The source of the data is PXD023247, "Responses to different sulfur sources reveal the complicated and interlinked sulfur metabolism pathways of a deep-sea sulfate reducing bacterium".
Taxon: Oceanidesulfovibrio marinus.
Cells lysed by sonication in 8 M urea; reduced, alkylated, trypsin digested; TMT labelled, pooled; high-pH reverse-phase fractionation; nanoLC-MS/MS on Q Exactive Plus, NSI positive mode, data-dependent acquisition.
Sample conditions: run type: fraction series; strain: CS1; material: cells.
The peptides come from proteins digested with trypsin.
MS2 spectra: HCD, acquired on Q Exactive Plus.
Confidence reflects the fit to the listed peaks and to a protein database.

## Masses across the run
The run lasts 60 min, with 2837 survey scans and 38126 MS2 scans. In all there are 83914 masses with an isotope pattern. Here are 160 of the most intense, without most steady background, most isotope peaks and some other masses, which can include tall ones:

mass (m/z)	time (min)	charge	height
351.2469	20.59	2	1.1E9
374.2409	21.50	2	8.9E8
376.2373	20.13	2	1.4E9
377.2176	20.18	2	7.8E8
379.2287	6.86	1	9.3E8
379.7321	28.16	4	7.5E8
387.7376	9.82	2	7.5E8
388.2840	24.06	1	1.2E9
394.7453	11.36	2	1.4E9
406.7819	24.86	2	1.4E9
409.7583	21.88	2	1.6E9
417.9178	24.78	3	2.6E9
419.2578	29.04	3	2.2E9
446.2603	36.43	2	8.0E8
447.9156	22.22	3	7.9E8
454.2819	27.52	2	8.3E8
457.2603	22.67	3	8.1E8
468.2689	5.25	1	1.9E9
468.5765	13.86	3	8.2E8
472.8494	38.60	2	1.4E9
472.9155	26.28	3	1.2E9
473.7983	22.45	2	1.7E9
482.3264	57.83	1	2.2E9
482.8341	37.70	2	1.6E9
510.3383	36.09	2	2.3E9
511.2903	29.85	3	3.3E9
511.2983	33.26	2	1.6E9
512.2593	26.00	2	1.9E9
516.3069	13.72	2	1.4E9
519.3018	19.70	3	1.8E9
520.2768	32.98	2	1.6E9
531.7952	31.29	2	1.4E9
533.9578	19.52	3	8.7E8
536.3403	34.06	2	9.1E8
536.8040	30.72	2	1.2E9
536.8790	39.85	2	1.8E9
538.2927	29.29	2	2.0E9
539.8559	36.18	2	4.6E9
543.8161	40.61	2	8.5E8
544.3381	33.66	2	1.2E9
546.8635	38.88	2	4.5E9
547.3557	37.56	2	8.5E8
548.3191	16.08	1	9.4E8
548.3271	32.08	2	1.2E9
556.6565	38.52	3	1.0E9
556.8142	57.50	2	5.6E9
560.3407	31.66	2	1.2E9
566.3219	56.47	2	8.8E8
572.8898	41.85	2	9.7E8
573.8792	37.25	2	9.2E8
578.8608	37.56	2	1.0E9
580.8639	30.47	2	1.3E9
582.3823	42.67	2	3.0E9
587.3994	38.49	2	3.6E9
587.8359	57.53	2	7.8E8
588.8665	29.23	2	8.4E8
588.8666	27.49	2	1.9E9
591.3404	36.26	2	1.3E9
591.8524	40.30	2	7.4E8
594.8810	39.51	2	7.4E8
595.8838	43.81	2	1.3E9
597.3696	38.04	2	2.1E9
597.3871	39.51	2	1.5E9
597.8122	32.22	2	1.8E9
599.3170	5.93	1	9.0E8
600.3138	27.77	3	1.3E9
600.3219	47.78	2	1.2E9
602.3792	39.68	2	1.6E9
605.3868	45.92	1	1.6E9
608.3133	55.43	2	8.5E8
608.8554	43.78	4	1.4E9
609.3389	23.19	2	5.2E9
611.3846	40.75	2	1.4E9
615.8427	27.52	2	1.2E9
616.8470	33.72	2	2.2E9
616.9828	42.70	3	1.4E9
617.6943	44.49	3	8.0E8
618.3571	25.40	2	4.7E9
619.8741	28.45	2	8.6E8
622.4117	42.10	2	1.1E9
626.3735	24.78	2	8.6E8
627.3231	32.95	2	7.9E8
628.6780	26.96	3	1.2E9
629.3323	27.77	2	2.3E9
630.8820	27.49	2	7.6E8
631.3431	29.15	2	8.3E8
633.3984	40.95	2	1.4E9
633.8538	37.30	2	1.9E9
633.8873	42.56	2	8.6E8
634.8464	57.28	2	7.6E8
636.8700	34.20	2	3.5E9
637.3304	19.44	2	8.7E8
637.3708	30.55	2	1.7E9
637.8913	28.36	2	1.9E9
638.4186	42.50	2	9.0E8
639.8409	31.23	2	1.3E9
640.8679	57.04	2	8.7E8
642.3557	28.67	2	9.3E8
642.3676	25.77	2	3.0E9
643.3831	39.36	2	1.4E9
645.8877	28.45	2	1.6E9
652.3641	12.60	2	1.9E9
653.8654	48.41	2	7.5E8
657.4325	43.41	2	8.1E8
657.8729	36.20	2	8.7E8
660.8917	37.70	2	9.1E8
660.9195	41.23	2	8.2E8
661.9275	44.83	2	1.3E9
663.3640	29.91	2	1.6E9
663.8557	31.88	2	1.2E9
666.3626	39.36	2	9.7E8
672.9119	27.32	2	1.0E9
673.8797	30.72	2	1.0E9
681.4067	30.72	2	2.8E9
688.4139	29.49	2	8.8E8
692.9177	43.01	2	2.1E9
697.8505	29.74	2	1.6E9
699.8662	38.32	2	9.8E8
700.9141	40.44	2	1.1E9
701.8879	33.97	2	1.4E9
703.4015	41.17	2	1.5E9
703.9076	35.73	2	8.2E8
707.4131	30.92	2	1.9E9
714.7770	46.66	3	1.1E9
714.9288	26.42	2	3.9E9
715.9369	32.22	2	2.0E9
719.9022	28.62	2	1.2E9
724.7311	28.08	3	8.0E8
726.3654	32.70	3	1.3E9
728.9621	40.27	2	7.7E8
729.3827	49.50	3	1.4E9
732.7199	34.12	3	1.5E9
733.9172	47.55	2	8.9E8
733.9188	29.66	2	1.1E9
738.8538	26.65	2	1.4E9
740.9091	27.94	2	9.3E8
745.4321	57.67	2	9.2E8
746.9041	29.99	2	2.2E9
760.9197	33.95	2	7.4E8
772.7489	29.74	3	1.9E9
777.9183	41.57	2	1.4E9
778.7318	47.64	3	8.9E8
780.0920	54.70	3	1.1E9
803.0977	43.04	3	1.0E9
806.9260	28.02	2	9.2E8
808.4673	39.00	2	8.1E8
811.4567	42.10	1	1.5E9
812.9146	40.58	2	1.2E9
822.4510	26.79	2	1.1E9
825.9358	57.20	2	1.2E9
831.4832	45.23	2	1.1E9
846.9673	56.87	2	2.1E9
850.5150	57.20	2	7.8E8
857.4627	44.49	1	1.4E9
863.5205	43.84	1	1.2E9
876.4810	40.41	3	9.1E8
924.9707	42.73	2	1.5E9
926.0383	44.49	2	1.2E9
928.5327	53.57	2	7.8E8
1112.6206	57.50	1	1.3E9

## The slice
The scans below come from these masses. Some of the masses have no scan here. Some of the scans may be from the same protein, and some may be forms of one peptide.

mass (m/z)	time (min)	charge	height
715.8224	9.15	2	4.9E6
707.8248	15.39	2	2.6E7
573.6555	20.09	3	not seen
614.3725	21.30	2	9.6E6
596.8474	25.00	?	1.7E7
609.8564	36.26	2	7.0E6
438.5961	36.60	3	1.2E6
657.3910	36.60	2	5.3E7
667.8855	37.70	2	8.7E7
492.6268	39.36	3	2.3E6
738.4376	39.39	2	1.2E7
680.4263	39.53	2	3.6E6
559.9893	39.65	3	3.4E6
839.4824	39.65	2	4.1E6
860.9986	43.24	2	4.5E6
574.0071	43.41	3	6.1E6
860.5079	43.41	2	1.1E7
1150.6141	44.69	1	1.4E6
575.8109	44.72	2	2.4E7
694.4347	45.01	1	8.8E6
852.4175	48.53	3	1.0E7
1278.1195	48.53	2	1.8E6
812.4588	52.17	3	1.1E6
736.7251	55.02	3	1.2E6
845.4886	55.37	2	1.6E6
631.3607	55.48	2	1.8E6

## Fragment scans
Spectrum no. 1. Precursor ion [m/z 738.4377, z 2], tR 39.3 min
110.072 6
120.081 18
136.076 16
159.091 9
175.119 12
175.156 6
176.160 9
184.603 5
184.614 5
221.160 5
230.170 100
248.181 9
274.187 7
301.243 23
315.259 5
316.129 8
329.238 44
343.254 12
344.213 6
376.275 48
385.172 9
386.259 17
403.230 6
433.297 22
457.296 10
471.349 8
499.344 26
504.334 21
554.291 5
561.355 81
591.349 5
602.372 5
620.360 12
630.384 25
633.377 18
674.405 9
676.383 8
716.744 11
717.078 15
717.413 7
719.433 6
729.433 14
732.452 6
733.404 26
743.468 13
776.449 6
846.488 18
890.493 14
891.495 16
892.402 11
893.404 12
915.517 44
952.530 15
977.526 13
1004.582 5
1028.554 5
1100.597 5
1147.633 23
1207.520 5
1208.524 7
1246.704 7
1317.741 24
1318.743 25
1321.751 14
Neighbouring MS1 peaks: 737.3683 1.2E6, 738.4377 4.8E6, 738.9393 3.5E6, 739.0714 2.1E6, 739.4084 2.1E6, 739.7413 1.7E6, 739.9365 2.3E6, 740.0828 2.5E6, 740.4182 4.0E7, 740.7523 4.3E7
Possible identities:
#1 [TMT6plex]-VGLMLGDGQK[TMT6plex] - 99%
Annotated peaks: 230.17: tag ion; 301.24: a1; 329.24: b1; 376.28: y1; 386.26: b2; 471.35: a3; 499.34: b3; 504.33: y2; 561.36: y3; 630.38: b4; 676.38: y4; 729.43: prec-H2O(2+); 733.40: y5; 743.47: b5; 846.49: y6; 915.52: b7; 977.53: y7; 1100.60: b9; 1147.63: y9

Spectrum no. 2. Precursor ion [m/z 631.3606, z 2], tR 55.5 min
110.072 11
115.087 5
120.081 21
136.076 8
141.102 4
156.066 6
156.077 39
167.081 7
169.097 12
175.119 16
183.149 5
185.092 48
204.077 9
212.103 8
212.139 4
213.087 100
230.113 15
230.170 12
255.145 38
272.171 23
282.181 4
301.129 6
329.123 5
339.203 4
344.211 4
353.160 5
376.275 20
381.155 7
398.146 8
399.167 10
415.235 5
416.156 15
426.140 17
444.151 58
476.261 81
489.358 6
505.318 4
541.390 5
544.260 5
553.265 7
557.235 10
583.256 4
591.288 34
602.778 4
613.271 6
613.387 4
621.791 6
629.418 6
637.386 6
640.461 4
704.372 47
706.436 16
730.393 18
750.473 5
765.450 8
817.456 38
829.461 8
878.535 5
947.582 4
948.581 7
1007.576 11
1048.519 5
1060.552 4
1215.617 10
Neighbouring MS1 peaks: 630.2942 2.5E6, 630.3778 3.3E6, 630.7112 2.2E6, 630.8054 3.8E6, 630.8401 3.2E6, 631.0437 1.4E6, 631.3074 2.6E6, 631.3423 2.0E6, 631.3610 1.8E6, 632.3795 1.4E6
Possible identities:
#1 [TMT6plex]-FAIGFLEVH - 35%
#2 something else - 65%
Annotated peaks: 110.07: Imm-H; 120.08: Imm-F; 156.08: y1; 230.17: tag ion; 255.15: y2; 765.45: b5; 878.54: b6; 1007.58: b7

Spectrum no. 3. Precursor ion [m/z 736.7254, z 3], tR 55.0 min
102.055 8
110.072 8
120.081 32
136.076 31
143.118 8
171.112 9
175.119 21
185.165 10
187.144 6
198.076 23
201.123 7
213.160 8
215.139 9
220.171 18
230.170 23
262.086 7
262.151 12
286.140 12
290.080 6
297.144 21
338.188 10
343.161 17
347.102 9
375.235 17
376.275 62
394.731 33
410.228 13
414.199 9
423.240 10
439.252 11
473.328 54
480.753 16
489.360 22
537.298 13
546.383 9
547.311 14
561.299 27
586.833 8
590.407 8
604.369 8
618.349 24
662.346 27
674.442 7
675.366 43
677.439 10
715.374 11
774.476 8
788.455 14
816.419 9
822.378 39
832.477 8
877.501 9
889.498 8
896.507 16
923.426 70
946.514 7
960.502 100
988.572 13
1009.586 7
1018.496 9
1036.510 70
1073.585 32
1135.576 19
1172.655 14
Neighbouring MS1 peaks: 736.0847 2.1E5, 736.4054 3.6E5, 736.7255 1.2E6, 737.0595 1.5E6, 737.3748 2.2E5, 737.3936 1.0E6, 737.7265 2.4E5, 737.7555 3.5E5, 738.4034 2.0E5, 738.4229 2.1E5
Possible identities:
#1 [TMT6plex]-M[Oxidation]GLAGLGDLVLTC[Carbamidomethyl]TGELSR - 99%
Annotated peaks: 102.06: Imm-E; 143.12: internal GL-CO; 171.11: internal GL; 175.12: y1; 185.17: internal LV-CO; 187.14: internal LT-CO; 201.12: internal LS; 213.16: internal LV; 215.14: internal LT; 230.17: tag ion; 262.09: internal TC[Carbamidomethyl]; 262.15: y2; 286.14: internal LGD; 343.16: internal GLGD; 375.24: y3; 547.31: b3; 561.30: y5; 618.35: b4; 662.35: y6; 675.37: b5; 788.46: b6; 822.38: y7; 896.51: b8-CH4SO; 923.43: y8; 960.50: b8; 1009.59: b9-CH4SO; 1018.50: y9-H2O; 1036.51: y9; 1073.59: b9; 1135.58: y10; 1172.66: b10

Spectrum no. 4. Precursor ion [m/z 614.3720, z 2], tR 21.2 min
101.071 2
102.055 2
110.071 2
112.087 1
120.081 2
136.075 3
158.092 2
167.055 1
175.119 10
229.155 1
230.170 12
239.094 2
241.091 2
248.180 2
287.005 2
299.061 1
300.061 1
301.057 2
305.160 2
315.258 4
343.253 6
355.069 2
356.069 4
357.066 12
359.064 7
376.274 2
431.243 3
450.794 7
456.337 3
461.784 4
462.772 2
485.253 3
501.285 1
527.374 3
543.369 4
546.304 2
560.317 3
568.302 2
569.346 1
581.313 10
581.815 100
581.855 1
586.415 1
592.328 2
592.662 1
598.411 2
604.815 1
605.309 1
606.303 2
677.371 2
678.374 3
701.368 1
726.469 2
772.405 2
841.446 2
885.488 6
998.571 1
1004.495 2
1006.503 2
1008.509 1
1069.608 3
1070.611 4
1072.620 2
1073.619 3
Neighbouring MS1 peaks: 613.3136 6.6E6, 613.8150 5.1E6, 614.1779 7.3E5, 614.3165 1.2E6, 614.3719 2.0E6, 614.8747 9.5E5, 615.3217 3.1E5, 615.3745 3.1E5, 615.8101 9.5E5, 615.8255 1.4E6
Possible identities:
#1 [TMT6plex]-ILAAQQQAR - 99%
Annotated peaks: 101.07: Imm-Q; 112.09: Imm-R-NH3; 158.09: y1-NH3; 175.12: y1; 230.17: tag ion; 315.26: a1; 343.25: b1; 456.34: b2; 527.37: b3; 598.41: b4; 701.37: y6; 726.47: b5; 772.41: y7; 885.49: y8

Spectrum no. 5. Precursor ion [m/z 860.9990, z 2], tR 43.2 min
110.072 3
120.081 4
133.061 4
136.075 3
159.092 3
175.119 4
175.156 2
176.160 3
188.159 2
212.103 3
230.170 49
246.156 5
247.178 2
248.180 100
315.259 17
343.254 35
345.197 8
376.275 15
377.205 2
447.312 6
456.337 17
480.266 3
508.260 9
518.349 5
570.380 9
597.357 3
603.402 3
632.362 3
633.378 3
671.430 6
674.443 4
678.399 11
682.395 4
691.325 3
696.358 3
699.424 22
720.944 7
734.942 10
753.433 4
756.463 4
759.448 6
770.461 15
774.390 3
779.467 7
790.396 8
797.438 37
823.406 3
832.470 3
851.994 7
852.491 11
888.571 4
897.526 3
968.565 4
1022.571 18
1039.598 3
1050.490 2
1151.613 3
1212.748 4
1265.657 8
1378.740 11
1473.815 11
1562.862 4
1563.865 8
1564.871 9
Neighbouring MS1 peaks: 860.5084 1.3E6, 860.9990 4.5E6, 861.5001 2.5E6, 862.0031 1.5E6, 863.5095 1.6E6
Possible identities:
#1 [TMT6plex]-DYPN[Deamidated]ITLAGVAK[TMT6plex] - 50%
#2 [TMT6plex]-DYPNITLAGVAK[TMT6plex] selected as M+1 - 10%
#3 something else - 40%
Annotated peaks (best match): 136.08: Imm-Y; 230.17: tag ion; 345.20: b1; 376.28: y1; 447.31: y2; 480.27: a2; 508.26: b2; 603.40: y4; 674.44: y5; 851.99: prec-H2O(2+); 852.49: prec-NH3(2+); 888.57: y7

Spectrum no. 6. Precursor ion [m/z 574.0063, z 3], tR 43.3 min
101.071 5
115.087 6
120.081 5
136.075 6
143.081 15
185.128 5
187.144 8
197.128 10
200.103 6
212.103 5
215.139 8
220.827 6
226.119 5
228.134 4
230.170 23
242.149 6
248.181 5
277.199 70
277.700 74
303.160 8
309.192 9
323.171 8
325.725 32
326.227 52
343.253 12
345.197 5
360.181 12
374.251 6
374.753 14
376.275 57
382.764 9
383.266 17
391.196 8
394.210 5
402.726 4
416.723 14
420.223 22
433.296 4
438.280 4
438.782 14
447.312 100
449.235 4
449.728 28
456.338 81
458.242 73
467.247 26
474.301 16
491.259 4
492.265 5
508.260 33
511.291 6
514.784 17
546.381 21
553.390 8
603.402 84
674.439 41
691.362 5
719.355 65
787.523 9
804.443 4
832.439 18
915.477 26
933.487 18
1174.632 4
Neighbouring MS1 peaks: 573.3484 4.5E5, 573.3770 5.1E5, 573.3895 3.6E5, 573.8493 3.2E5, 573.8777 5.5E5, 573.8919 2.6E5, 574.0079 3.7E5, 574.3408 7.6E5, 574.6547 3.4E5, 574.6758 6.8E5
Possible identities:
#1 [TMT6plex]-DYPNITLAGVAK[TMT6plex] - 99%
Annotated peaks: 136.08: Imm-Y; 228.13: internal AGV; 230.17: tag ion; 242.15: internal LAG; 345.20: b1; 376.28: y1; 447.31: y2; 508.26: b2; 546.38: y3; 603.40: y4; 674.44: y5; 691.36: a4; 719.36: b4; 787.52: y6; 804.44: a5; 832.44: b5; 915.48: b6-H2O; 933.49: b6; 1174.63: b9

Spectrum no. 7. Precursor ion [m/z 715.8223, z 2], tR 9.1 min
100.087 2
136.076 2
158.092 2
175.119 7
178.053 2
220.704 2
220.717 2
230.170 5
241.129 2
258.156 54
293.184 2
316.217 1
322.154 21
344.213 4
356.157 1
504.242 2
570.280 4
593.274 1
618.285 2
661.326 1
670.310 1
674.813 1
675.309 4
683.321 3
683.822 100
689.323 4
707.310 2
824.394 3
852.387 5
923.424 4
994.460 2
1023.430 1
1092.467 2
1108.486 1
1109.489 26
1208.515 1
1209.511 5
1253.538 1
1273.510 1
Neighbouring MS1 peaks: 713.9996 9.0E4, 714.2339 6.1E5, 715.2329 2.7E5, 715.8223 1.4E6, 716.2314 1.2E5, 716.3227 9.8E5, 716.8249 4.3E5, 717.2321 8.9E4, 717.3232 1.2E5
Possible identities:
#1 [TMT6plex]-NC[Carbamidomethyl]NAYAADM[Oxidation]R - 99%
Annotated peaks: 136.08: Imm-Y; 158.09: y1-NH3; 175.12: y1; 230.17: tag ion; 258.16: y2-CH4SO; 316.22: a1; 322.15: y2; 344.21: b1; 504.24: b2; 618.29: b3; 661.33: a4; 683.82: prec-CH4SO(2+); 689.32: b4; 707.31: prec-NH3(2+); 824.39: a5; 852.39: b5; 923.42: b6; 994.46: b7; 1023.43: y9-CH4SO; 1092.47: b8-NH3; 1109.49: b8

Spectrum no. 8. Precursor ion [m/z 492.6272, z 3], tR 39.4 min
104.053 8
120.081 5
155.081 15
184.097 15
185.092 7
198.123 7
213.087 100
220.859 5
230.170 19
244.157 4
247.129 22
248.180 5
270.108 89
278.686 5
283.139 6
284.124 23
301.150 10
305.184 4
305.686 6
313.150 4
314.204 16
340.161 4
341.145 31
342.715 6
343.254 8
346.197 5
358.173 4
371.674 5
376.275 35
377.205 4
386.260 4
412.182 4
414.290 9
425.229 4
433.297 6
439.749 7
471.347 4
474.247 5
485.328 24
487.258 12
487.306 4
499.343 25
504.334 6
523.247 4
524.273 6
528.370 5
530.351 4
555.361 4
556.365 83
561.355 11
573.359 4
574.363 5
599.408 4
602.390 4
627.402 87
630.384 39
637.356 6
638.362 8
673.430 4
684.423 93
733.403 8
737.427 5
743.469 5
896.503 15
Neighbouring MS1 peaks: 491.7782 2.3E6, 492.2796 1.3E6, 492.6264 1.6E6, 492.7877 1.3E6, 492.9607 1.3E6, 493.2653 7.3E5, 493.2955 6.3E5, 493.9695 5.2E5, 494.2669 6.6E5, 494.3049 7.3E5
Same neutral mass as scan 1, in a different charge state and at about the same time. The peaks in common include scan 1's b2, b3, b4, b5, y1, y2, y3 and y5.
Possible identities:
#1 [TMT6plex]-VGLMLGDGQK[TMT6plex] - 99%
Annotated peaks: 104.05: Imm-M; 230.17: tag ion; 244.16: y2-NH3(2+); 376.28: y1; 386.26: b2; 471.35: a3; 487.31: y2-NH3; 499.34: b3; 504.33: y2; 561.36: y3; 602.39: a4; 630.38: b4; 733.40: y5; 743.47: b5

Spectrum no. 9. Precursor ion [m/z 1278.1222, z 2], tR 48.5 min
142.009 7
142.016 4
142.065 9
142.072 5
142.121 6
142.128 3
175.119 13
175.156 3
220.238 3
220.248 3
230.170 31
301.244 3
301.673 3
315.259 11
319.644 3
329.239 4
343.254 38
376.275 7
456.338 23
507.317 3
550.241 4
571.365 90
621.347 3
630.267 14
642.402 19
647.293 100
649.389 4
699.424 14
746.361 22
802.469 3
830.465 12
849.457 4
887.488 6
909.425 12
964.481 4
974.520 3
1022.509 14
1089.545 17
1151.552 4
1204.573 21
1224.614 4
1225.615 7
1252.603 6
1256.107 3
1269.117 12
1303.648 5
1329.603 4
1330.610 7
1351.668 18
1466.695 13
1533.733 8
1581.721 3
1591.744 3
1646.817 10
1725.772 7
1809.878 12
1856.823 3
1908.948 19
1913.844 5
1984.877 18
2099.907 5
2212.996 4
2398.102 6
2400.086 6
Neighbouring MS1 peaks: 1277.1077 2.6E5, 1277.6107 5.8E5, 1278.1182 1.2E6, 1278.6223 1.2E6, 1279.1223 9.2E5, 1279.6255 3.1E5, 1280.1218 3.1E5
Possible identities:
#1 [TMT6plex]-LLDAGMGSDDVTELYVPSC[Carbamidomethyl]QR - 99%
Annotated peaks: 175.12: y1; 230.17: tag ion; 315.26: a1; 343.25: b1; 456.34: b2; 550.24: y4; 571.37: b3; 630.27: y5-NH3; 642.40: b4; 647.29: y5; 699.42: b5; 746.36: y6; 802.47: a6; 830.47: b6; 887.49: b7; 909.43: y7; 974.52: b8; 1022.51: y8; 1089.55: b9; 1151.55: y9; 1204.57: b10; 1252.60: y10; 1269.12: prec-H2O(2+); 1303.65: b11; 1351.67: y11; 1466.70: y12; 1533.73: b13; 1581.72: y13; 1646.82: b14; 1725.77: y15; 1809.88: b15; 1856.82: y16; 1908.95: b16; 1913.84: y17; 1984.88: y18; 2099.91: y19; 2213.00: y20

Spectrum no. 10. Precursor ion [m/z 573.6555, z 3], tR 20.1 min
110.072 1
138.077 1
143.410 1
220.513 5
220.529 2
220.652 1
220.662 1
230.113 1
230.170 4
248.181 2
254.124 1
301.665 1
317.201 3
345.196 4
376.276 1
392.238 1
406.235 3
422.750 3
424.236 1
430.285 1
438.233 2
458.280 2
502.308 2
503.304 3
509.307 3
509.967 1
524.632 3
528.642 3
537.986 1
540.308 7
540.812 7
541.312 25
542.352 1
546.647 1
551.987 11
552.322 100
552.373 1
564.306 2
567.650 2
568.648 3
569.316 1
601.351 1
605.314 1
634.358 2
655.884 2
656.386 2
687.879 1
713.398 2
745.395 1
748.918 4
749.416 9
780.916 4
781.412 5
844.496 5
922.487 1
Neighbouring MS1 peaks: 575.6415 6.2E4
Possible identities:
#1 [TMT6plex]-DLM[Oxidation]NRPLK[TMT6plex]EE - 90%
Annotated peaks: 230.17: tag ion; 317.20: a1; 345.20: b1; 422.75: y5(2+); 430.29: a2; 438.23: b5(2+); 458.28: b2; 541.31: b3-CH4SO; 552.32: prec-CH4SO(3+); 567.65: prec-H2O(3+); 605.31: b3; 634.36: y3; 655.88: y9-CH4SO(2+); 656.39: y9-CH4SO(2+) iso1; 687.88: y9(2+); 844.50: y5

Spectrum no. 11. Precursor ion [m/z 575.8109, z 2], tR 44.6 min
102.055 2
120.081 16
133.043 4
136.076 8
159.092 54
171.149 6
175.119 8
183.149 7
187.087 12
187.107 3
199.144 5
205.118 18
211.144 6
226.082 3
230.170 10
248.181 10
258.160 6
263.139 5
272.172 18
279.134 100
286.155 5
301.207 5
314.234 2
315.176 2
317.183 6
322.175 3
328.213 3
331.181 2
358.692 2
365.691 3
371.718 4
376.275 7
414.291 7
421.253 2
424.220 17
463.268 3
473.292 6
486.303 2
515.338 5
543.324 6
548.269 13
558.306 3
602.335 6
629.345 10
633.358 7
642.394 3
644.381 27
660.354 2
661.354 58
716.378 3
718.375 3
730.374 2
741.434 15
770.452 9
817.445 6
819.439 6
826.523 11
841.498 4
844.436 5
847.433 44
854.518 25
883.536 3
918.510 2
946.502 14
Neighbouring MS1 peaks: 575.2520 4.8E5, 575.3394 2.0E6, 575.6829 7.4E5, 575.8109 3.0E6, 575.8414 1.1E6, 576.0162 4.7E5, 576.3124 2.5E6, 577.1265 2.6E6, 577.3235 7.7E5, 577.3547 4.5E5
Possible identities:
#1 [TMT6plex]-GC[Carbamidomethyl]TIWVVS - 90%
Annotated peaks: 133.04: Imm-C(cam); 159.09: Imm-W; 187.11: y2-H2O; 205.12: y2; 230.17: tag ion; 548.27: b3; 633.36: a4; 661.35: b4; 819.44: a5; 847.43: b5; 918.51: a6; 946.50: b6

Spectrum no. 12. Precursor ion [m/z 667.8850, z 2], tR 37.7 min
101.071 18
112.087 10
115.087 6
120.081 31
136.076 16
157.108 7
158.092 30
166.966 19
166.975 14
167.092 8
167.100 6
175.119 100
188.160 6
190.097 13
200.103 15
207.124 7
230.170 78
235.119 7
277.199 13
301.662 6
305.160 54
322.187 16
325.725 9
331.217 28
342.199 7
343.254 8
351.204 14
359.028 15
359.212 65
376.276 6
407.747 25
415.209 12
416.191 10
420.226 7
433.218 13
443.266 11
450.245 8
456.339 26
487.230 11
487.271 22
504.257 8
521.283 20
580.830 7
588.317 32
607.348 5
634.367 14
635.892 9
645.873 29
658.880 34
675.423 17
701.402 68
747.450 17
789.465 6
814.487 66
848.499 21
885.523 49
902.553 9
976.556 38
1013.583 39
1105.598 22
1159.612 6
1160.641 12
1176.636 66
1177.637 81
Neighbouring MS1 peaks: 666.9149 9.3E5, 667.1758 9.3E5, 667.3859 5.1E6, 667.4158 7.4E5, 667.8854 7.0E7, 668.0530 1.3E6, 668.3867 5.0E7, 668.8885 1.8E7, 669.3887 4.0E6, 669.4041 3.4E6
Possible identities:
#1 [TMT6plex]-EQTLLAQFR - 99%
Annotated peaks: 101.07: Imm-Q; 112.09: Imm-R-NH3; 120.08: Imm-F; 157.11: y1-H2O; 158.09: y1-NH3; 175.12: y1; 200.10: internal AQ; 230.17: tag ion; 305.16: y2-NH3; 322.19: y2; 331.22: a1; 359.21: b1; 433.22: y3-NH3; 450.25: y3; 487.27: b2; 504.26: y4-NH3; 521.28: y4; 588.32: b3; 634.37: y5; 658.88: prec-H2O(2+); 701.40: b4; 747.45: y6; 814.49: b5; 848.50: y7; 885.52: b6; 976.56: y8; 1013.58: b7; 1160.64: b8

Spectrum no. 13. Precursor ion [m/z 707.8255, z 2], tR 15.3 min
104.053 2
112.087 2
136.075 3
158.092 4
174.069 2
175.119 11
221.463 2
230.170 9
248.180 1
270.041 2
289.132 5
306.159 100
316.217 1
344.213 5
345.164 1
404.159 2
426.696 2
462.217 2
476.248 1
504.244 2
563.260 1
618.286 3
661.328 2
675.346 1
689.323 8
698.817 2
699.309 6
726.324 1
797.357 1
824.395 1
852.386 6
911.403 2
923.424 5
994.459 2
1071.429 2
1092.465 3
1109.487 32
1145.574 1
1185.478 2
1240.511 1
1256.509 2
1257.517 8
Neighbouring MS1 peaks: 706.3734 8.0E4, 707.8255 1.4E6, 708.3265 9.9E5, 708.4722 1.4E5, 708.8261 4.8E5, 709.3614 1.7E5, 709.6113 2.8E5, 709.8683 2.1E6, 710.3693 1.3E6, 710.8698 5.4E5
Relative to scan 7, the neutral mass is about 15.99 Da lighter. Recurring here: scan 7's b2, b3, b4, b5, b6, b7, b8 and y1. Shifted by that mass: that scan's y2 to 306.16.
Possible identities:
#1 [TMT6plex]-NC[Carbamidomethyl]NAYAADMR - 99%
Annotated peaks: 104.05: Imm-M; 112.09: Imm-R-NH3; 136.08: Imm-Y; 158.09: y1-NH3; 175.12: y1; 230.17: tag ion; 289.13: y2-NH3; 306.16: y2; 316.22: a1; 344.21: b1; 404.16: y3-NH3; 476.25: a2; 504.24: b2; 563.26: y5; 618.29: b3; 661.33: a4; 689.32: b4; 698.82: prec-H2O(2+); 699.31: prec-NH3(2+); 726.32: y6; 797.36: y7; 824.40: a5; 852.39: b5; 911.40: y8; 923.42: b6; 994.46: b7; 1071.43: y9; 1092.47: b8-NH3; 1109.49: b8

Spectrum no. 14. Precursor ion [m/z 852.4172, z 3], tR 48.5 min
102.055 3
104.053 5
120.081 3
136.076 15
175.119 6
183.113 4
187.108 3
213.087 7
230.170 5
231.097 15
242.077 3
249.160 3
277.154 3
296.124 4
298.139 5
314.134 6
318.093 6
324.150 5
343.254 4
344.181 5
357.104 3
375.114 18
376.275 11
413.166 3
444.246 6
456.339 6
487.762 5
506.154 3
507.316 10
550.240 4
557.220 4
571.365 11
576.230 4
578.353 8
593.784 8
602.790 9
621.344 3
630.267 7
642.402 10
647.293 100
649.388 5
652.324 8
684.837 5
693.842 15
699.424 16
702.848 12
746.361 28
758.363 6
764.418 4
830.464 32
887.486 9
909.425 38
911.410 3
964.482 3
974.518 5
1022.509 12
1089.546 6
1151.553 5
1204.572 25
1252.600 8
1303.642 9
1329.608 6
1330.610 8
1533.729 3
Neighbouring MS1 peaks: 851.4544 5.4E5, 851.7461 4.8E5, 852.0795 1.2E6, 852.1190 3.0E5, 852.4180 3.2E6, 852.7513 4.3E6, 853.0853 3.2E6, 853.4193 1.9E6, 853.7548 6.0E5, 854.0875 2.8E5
Same neutral mass as scan 9, at another charge and at about the same time. Recurring here: scan 9's y1, y4, y5, y6, y7, y8, y9 and y10.
Possible identities:
#1 [TMT6plex]-LLDAGMGSDDVTELYVPSC[Carbamidomethyl]QR - 99%
Annotated peaks: 102.06: Imm-E; 104.05: Imm-M; 136.08: Imm-Y; 175.12: y1; 213.09: internal TE-H2O; 230.17: tag ion; 231.10: internal TE; 249.16: internal LY-CO; 277.15: internal LY; 318.09: internal SDD; 324.15: y5(2+); 343.25: b1; 344.18: internal TEL; 375.11: internal GSDD; 456.34: b2; 550.24: y4; 571.37: b3; 630.27: y5-NH3; 642.40: b4; 647.29: y5; 699.42: b5; 746.36: y6; 830.46: b6; 887.49: b7; 909.43: y7; 974.52: b8; 1022.51: y8; 1089.55: b9; 1151.55: y9; 1204.57: b10; 1252.60: y10; 1303.64: b11; 1533.73: b13

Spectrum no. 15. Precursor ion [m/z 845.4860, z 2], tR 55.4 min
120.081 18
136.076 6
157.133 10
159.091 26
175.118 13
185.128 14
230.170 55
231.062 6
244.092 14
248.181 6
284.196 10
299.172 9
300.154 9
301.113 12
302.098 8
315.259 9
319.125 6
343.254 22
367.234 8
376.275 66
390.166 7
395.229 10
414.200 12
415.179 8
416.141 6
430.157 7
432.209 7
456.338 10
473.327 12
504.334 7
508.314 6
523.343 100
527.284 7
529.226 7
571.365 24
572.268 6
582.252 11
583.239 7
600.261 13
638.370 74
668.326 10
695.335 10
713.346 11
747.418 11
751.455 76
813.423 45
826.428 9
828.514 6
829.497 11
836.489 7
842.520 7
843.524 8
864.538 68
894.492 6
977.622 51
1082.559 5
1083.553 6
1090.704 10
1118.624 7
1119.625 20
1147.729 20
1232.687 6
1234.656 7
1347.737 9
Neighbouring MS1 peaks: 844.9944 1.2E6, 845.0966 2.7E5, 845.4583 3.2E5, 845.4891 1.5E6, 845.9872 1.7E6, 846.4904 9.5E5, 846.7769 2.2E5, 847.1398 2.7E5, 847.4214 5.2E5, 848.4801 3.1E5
Possible identities:
#1 IADDQGLLLLDFK[TMT6plex] - 99%
Annotated peaks: 120.08: Imm-F; 157.13: a2; 185.13: b2; 230.17: tag ion; 231.06: internal DD; 244.09: internal DQ; 284.20: internal GLL; 299.17: internal QGL; 300.15: b3; 301.11: internal DQG; 302.10: internal ADD; 376.28: y1; 414.20: internal DQGL; 415.18: b4; 416.14: internal DDQG; 430.16: internal ADDQ; 523.34: y2; 572.27: a6; 582.25: b6-H2O; 583.24: b6-NH3; 600.26: b6; 638.37: y3; 695.34: b7-H2O; 713.35: b7; 751.46: y4; 826.43: b8; 864.54: y5; 977.62: y6; 1090.70: y7; 1147.73: y8

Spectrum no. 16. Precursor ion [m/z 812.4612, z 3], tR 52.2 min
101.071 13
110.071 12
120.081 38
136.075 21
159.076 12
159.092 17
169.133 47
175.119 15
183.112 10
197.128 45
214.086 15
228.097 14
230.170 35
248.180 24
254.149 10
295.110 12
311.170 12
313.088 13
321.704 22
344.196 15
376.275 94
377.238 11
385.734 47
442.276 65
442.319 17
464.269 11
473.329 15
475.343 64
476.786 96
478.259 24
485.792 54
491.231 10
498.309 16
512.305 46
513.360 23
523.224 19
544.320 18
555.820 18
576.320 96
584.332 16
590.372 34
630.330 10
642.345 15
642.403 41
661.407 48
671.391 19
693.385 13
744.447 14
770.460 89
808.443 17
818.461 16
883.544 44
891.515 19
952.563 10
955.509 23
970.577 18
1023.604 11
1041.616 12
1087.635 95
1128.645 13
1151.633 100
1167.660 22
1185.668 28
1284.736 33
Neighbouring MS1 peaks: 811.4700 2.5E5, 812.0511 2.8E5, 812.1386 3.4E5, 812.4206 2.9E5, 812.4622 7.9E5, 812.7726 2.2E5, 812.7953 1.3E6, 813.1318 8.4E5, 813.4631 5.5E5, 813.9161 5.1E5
Possible identities:
#1 [TMT6plex]-VIAEQLSASGVPVFM[Oxidation]ADVK[TMT6plex] - 99%
Annotated peaks: 101.07: Imm-Q; 120.08: Imm-F; 159.08: internal SA; 169.13: internal VP-CO; 197.13: internal VP; 230.17: tag ion; 254.15: internal GVP; 295.11: internal FM[Oxidation]; 344.20: internal PVF; 376.28: y1; 442.32: b2; 475.34: y2; 478.26: y6(2+); 491.23: internal PVFM[Oxidation]; 513.36: b3; 544.32: y8-CH4SO(2+); 576.32: y8(2+); 590.37: y3; 642.40: b4; 661.41: y4; 744.45: y5-CH4SO; 770.46: b5; 808.44: y5; 883.54: b6; 891.52: y6-CH4SO; 952.56: b7-H2O; 955.51: y6; 970.58: b7; 1023.60: b8-H2O; 1041.62: b8; 1087.64: y8-CH4SO; 1128.65: b9; 1151.63: y8; 1167.66: b10-H2O; 1185.67: b10; 1284.74: b11

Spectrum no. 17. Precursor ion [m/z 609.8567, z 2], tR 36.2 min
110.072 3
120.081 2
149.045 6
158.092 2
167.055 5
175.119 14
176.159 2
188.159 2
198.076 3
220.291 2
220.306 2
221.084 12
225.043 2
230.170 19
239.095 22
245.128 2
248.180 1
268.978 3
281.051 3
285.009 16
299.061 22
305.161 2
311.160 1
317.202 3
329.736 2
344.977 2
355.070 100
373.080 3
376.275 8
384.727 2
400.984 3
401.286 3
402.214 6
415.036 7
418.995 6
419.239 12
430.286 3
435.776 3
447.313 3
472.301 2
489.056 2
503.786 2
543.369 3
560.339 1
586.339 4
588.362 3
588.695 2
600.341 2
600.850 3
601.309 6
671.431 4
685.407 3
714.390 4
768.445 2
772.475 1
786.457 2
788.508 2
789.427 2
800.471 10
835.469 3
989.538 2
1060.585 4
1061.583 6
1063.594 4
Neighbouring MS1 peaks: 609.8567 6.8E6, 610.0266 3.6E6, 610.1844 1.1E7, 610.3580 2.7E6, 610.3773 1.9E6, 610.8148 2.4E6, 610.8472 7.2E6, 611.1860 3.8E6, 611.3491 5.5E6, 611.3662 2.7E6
Possible identities:
#1 [TMT6plex]-SILQEPFR - 99%
Annotated peaks: 120.08: Imm-F; 158.09: y1-NH3; 175.12: y1; 230.17: tag ion; 305.16: y2-NH3; 317.20: b1; 402.21: y3-NH3; 419.24: y3; 430.29: b2; 543.37: b3; 600.85: prec-H2O(2+); 671.43: b4; 772.48: a5; 789.43: y6; 800.47: b5

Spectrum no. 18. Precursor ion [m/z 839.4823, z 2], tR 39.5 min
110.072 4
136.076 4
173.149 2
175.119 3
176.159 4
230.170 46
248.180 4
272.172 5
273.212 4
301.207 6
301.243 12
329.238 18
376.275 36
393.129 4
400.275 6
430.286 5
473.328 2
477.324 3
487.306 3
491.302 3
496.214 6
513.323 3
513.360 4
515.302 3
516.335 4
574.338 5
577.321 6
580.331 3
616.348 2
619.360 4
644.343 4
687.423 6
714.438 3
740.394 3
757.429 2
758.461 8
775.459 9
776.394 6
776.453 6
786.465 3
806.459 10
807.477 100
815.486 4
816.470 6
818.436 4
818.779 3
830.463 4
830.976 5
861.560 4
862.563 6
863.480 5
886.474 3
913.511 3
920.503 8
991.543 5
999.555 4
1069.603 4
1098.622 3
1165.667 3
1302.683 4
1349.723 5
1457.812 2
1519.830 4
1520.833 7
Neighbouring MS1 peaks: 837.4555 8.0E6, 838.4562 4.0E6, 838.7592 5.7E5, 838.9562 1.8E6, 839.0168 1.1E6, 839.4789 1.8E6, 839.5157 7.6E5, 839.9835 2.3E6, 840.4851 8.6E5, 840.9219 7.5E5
Possible identities:
#1 [TMT6plex]-VTGSLAGPFGADK[TMT6plex] - 99%
Annotated peaks: 230.17: tag ion; 301.24: a1; 329.24: b1; 376.28: y1; 430.29: b2; 487.31: b3; 491.30: y2; 574.34: b4; 619.36: y4; 687.42: b5; 758.46: b6; 815.49: b7; 863.48: y6; 920.50: y7; 991.54: y8; 1098.62: b10-H2O; 1302.68: b12; 1349.72: y12

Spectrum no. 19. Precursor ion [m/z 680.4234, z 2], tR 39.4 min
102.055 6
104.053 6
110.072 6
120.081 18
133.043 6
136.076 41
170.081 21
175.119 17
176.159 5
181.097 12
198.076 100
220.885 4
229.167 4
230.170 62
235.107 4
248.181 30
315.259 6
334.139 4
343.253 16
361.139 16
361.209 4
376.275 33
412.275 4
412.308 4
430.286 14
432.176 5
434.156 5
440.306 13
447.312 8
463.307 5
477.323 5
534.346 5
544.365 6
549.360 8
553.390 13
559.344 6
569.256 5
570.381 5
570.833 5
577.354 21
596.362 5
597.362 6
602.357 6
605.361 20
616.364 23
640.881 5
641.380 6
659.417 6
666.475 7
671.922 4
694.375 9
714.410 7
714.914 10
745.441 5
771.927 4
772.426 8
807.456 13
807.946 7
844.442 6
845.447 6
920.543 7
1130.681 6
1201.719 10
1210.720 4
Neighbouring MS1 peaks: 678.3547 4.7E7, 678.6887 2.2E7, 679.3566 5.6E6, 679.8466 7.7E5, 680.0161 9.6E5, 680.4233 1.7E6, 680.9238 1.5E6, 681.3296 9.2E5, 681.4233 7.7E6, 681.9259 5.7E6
Possible identities:
#1 [TMT6plex]-PIILC[Carbamidomethyl]ASK[TMT6plex] - 99%
Annotated peaks: 133.04: Imm-C(cam); 230.17: tag ion; 376.28: y1; 412.31: a2; 440.31: b2; 463.31: y2; 534.35: y3; 553.39: b3; 666.48: b4; 694.38: y4; 807.46: y5; 920.54: y6

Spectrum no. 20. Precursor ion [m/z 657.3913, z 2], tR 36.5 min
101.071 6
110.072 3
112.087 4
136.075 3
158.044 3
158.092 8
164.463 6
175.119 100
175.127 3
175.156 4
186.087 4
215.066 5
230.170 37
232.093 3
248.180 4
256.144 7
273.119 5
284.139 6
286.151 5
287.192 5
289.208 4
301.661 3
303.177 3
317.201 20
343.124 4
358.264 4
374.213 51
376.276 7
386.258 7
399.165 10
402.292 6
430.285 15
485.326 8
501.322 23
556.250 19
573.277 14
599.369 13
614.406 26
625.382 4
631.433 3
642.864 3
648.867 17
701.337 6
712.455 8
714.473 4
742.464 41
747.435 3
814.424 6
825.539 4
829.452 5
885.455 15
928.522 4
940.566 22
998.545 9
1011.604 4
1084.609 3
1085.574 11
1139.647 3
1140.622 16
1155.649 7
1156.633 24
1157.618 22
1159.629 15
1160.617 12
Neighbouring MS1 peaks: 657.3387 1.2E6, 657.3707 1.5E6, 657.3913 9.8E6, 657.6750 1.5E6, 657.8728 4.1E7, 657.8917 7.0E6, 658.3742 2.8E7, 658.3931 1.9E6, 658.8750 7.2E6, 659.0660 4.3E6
Possible identities:
#1 [TMT6plex]-GVVNILDAQR - 99%
Annotated peaks: 101.07: Imm-Q; 112.09: Imm-R-NH3; 158.09: y1-NH3; 175.12: y1; 230.17: tag ion; 286.15: y2-NH3; 287.19: b1; 301.66: y5(2+); 303.18: y2; 358.26: a2; 374.21: y3; 386.26: b2; 485.33: b3; 599.37: b4; 648.87: prec-NH3(2+); 712.46: b5; 825.54: b6; 829.45: y7; 928.52: y8; 940.57: b7; 1011.60: b8; 1139.65: b9
Probable co-eluting peptide: [TMT6plex]-SIAIQPWDR/2 at m/z 657.87, with 430.29: b2; 501.32: b3; 573.28: y4; 614.41: b4; 701.34: y5; 742.46: b5; 814.42: y6; 885.46: y7; 998.55: y8; 1140.62: b8

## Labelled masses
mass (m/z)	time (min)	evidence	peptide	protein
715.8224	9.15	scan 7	[TMT6plex]-NC[Carbamidomethyl]NAYAADM[Oxidation]R	Universal stress protein (A0ABX6NN17)
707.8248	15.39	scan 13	[TMT6plex]-NC[Carbamidomethyl]NAYAADMR	Universal stress protein (A0ABX6NN17)
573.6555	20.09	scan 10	[TMT6plex]-DLM[Oxidation]NRPLK[TMT6plex]EE	gpsA
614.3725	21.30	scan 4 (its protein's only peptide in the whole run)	[TMT6plex]-ILAAQQQAR	Nuclease (A0ABX6NE68) (rests on one peptide)
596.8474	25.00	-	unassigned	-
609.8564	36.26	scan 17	[TMT6plex]-SILQEPFR	larB
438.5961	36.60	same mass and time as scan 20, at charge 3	[TMT6plex]-GVVNILDAQR	DUF853 family protein (A0ABX6NJV7)
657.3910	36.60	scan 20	[TMT6plex]-GVVNILDAQR	DUF853 family protein (A0ABX6NJV7)
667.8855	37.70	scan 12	[TMT6plex]-EQTLLAQFR	gpsA
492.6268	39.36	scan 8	[TMT6plex]-VGLMLGDGQK[TMT6plex]	gpsA
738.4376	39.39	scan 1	[TMT6plex]-VGLMLGDGQK[TMT6plex]	gpsA
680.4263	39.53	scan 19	[TMT6plex]-PIILC[Carbamidomethyl]ASK[TMT6plex]	gpsA
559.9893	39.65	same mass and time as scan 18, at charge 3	[TMT6plex]-VTGSLAGPFGADK[TMT6plex]	larB
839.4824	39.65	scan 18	[TMT6plex]-VTGSLAGPFGADK[TMT6plex]	larB
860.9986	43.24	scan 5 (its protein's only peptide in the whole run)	[TMT6plex]-DYPN[Deamidated]ITLAGVAK[TMT6plex] (only a guess)	NADH dehydrogenase FAD-containing subunit (A0ABX6NAZ2), if the peptide is right (rests on one peptide)
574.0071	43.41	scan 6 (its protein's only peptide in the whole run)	[TMT6plex]-DYPNITLAGVAK[TMT6plex]	NADH dehydrogenase FAD-containing subunit (A0ABX6NAZ2) (rests on one peptide)
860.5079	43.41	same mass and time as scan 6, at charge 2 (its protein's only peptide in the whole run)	[TMT6plex]-DYPNITLAGVAK[TMT6plex]	NADH dehydrogenase FAD-containing subunit (A0ABX6NAZ2) (rests on one peptide)
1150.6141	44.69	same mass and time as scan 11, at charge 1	[TMT6plex]-GC[Carbamidomethyl]TIWVVS	Universal stress protein (A0ABX6NN17)
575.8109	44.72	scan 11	[TMT6plex]-GC[Carbamidomethyl]TIWVVS	Universal stress protein (A0ABX6NN17)
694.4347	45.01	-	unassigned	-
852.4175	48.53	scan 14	[TMT6plex]-LLDAGMGSDDVTELYVPSC[Carbamidomethyl]QR	Universal stress protein (A0ABX6NN17)
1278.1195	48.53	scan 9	[TMT6plex]-LLDAGMGSDDVTELYVPSC[Carbamidomethyl]QR	Universal stress protein (A0ABX6NN17)
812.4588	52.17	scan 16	[TMT6plex]-VIAEQLSASGVPVFM[Oxidation]ADVK[TMT6plex]	DUF853 family protein (A0ABX6NJV7)
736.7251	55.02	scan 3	[TMT6plex]-M[Oxidation]GLAGLGDLVLTC[Carbamidomethyl]TGELSR	gpsA
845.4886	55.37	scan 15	IADDQGLLLLDFK[TMT6plex]	DUF853 family protein (A0ABX6NJV7)
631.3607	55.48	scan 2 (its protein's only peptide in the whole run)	[TMT6plex]-FAIGFLEVH (only a guess)	TetR/AcrR family transcriptional regulator (A0A6P1ZKC0), if the peptide is right (rests on one peptide)

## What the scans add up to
- Scans 1, 3, 8, 10, 12 and 19: 5 peptides of Glycerol-3-phosphate dehydrogenase [NAD(P)+] (gpsA, A0ABX6NHU0). These scans cover residues 32-40, 98-105, 236-254, 258-267 and 321-330 of its 330 residues.
- Scans 7, 9, 11, 13 and 14: 3 peptides of Universal stress protein (E8L03_20080, A0ABX6NN17). These scans cover residues 58-67, 77-97 and 157-164 of its 164 residues.
- Scans 15, 16 and 20: 3 peptides of DUF853 family protein (E8L03_16895, A0ABX6NJV7). These scans cover residues 44-62, 142-154 and 220-229 of its 491 residues.
- Scans 17 and 18: 2 peptides of Nickel pincer cofactor biosynthesis protein LarB (larB, A0ABX6NH54). These scans cover residues 26-33 and 128-140 of its 276 residues.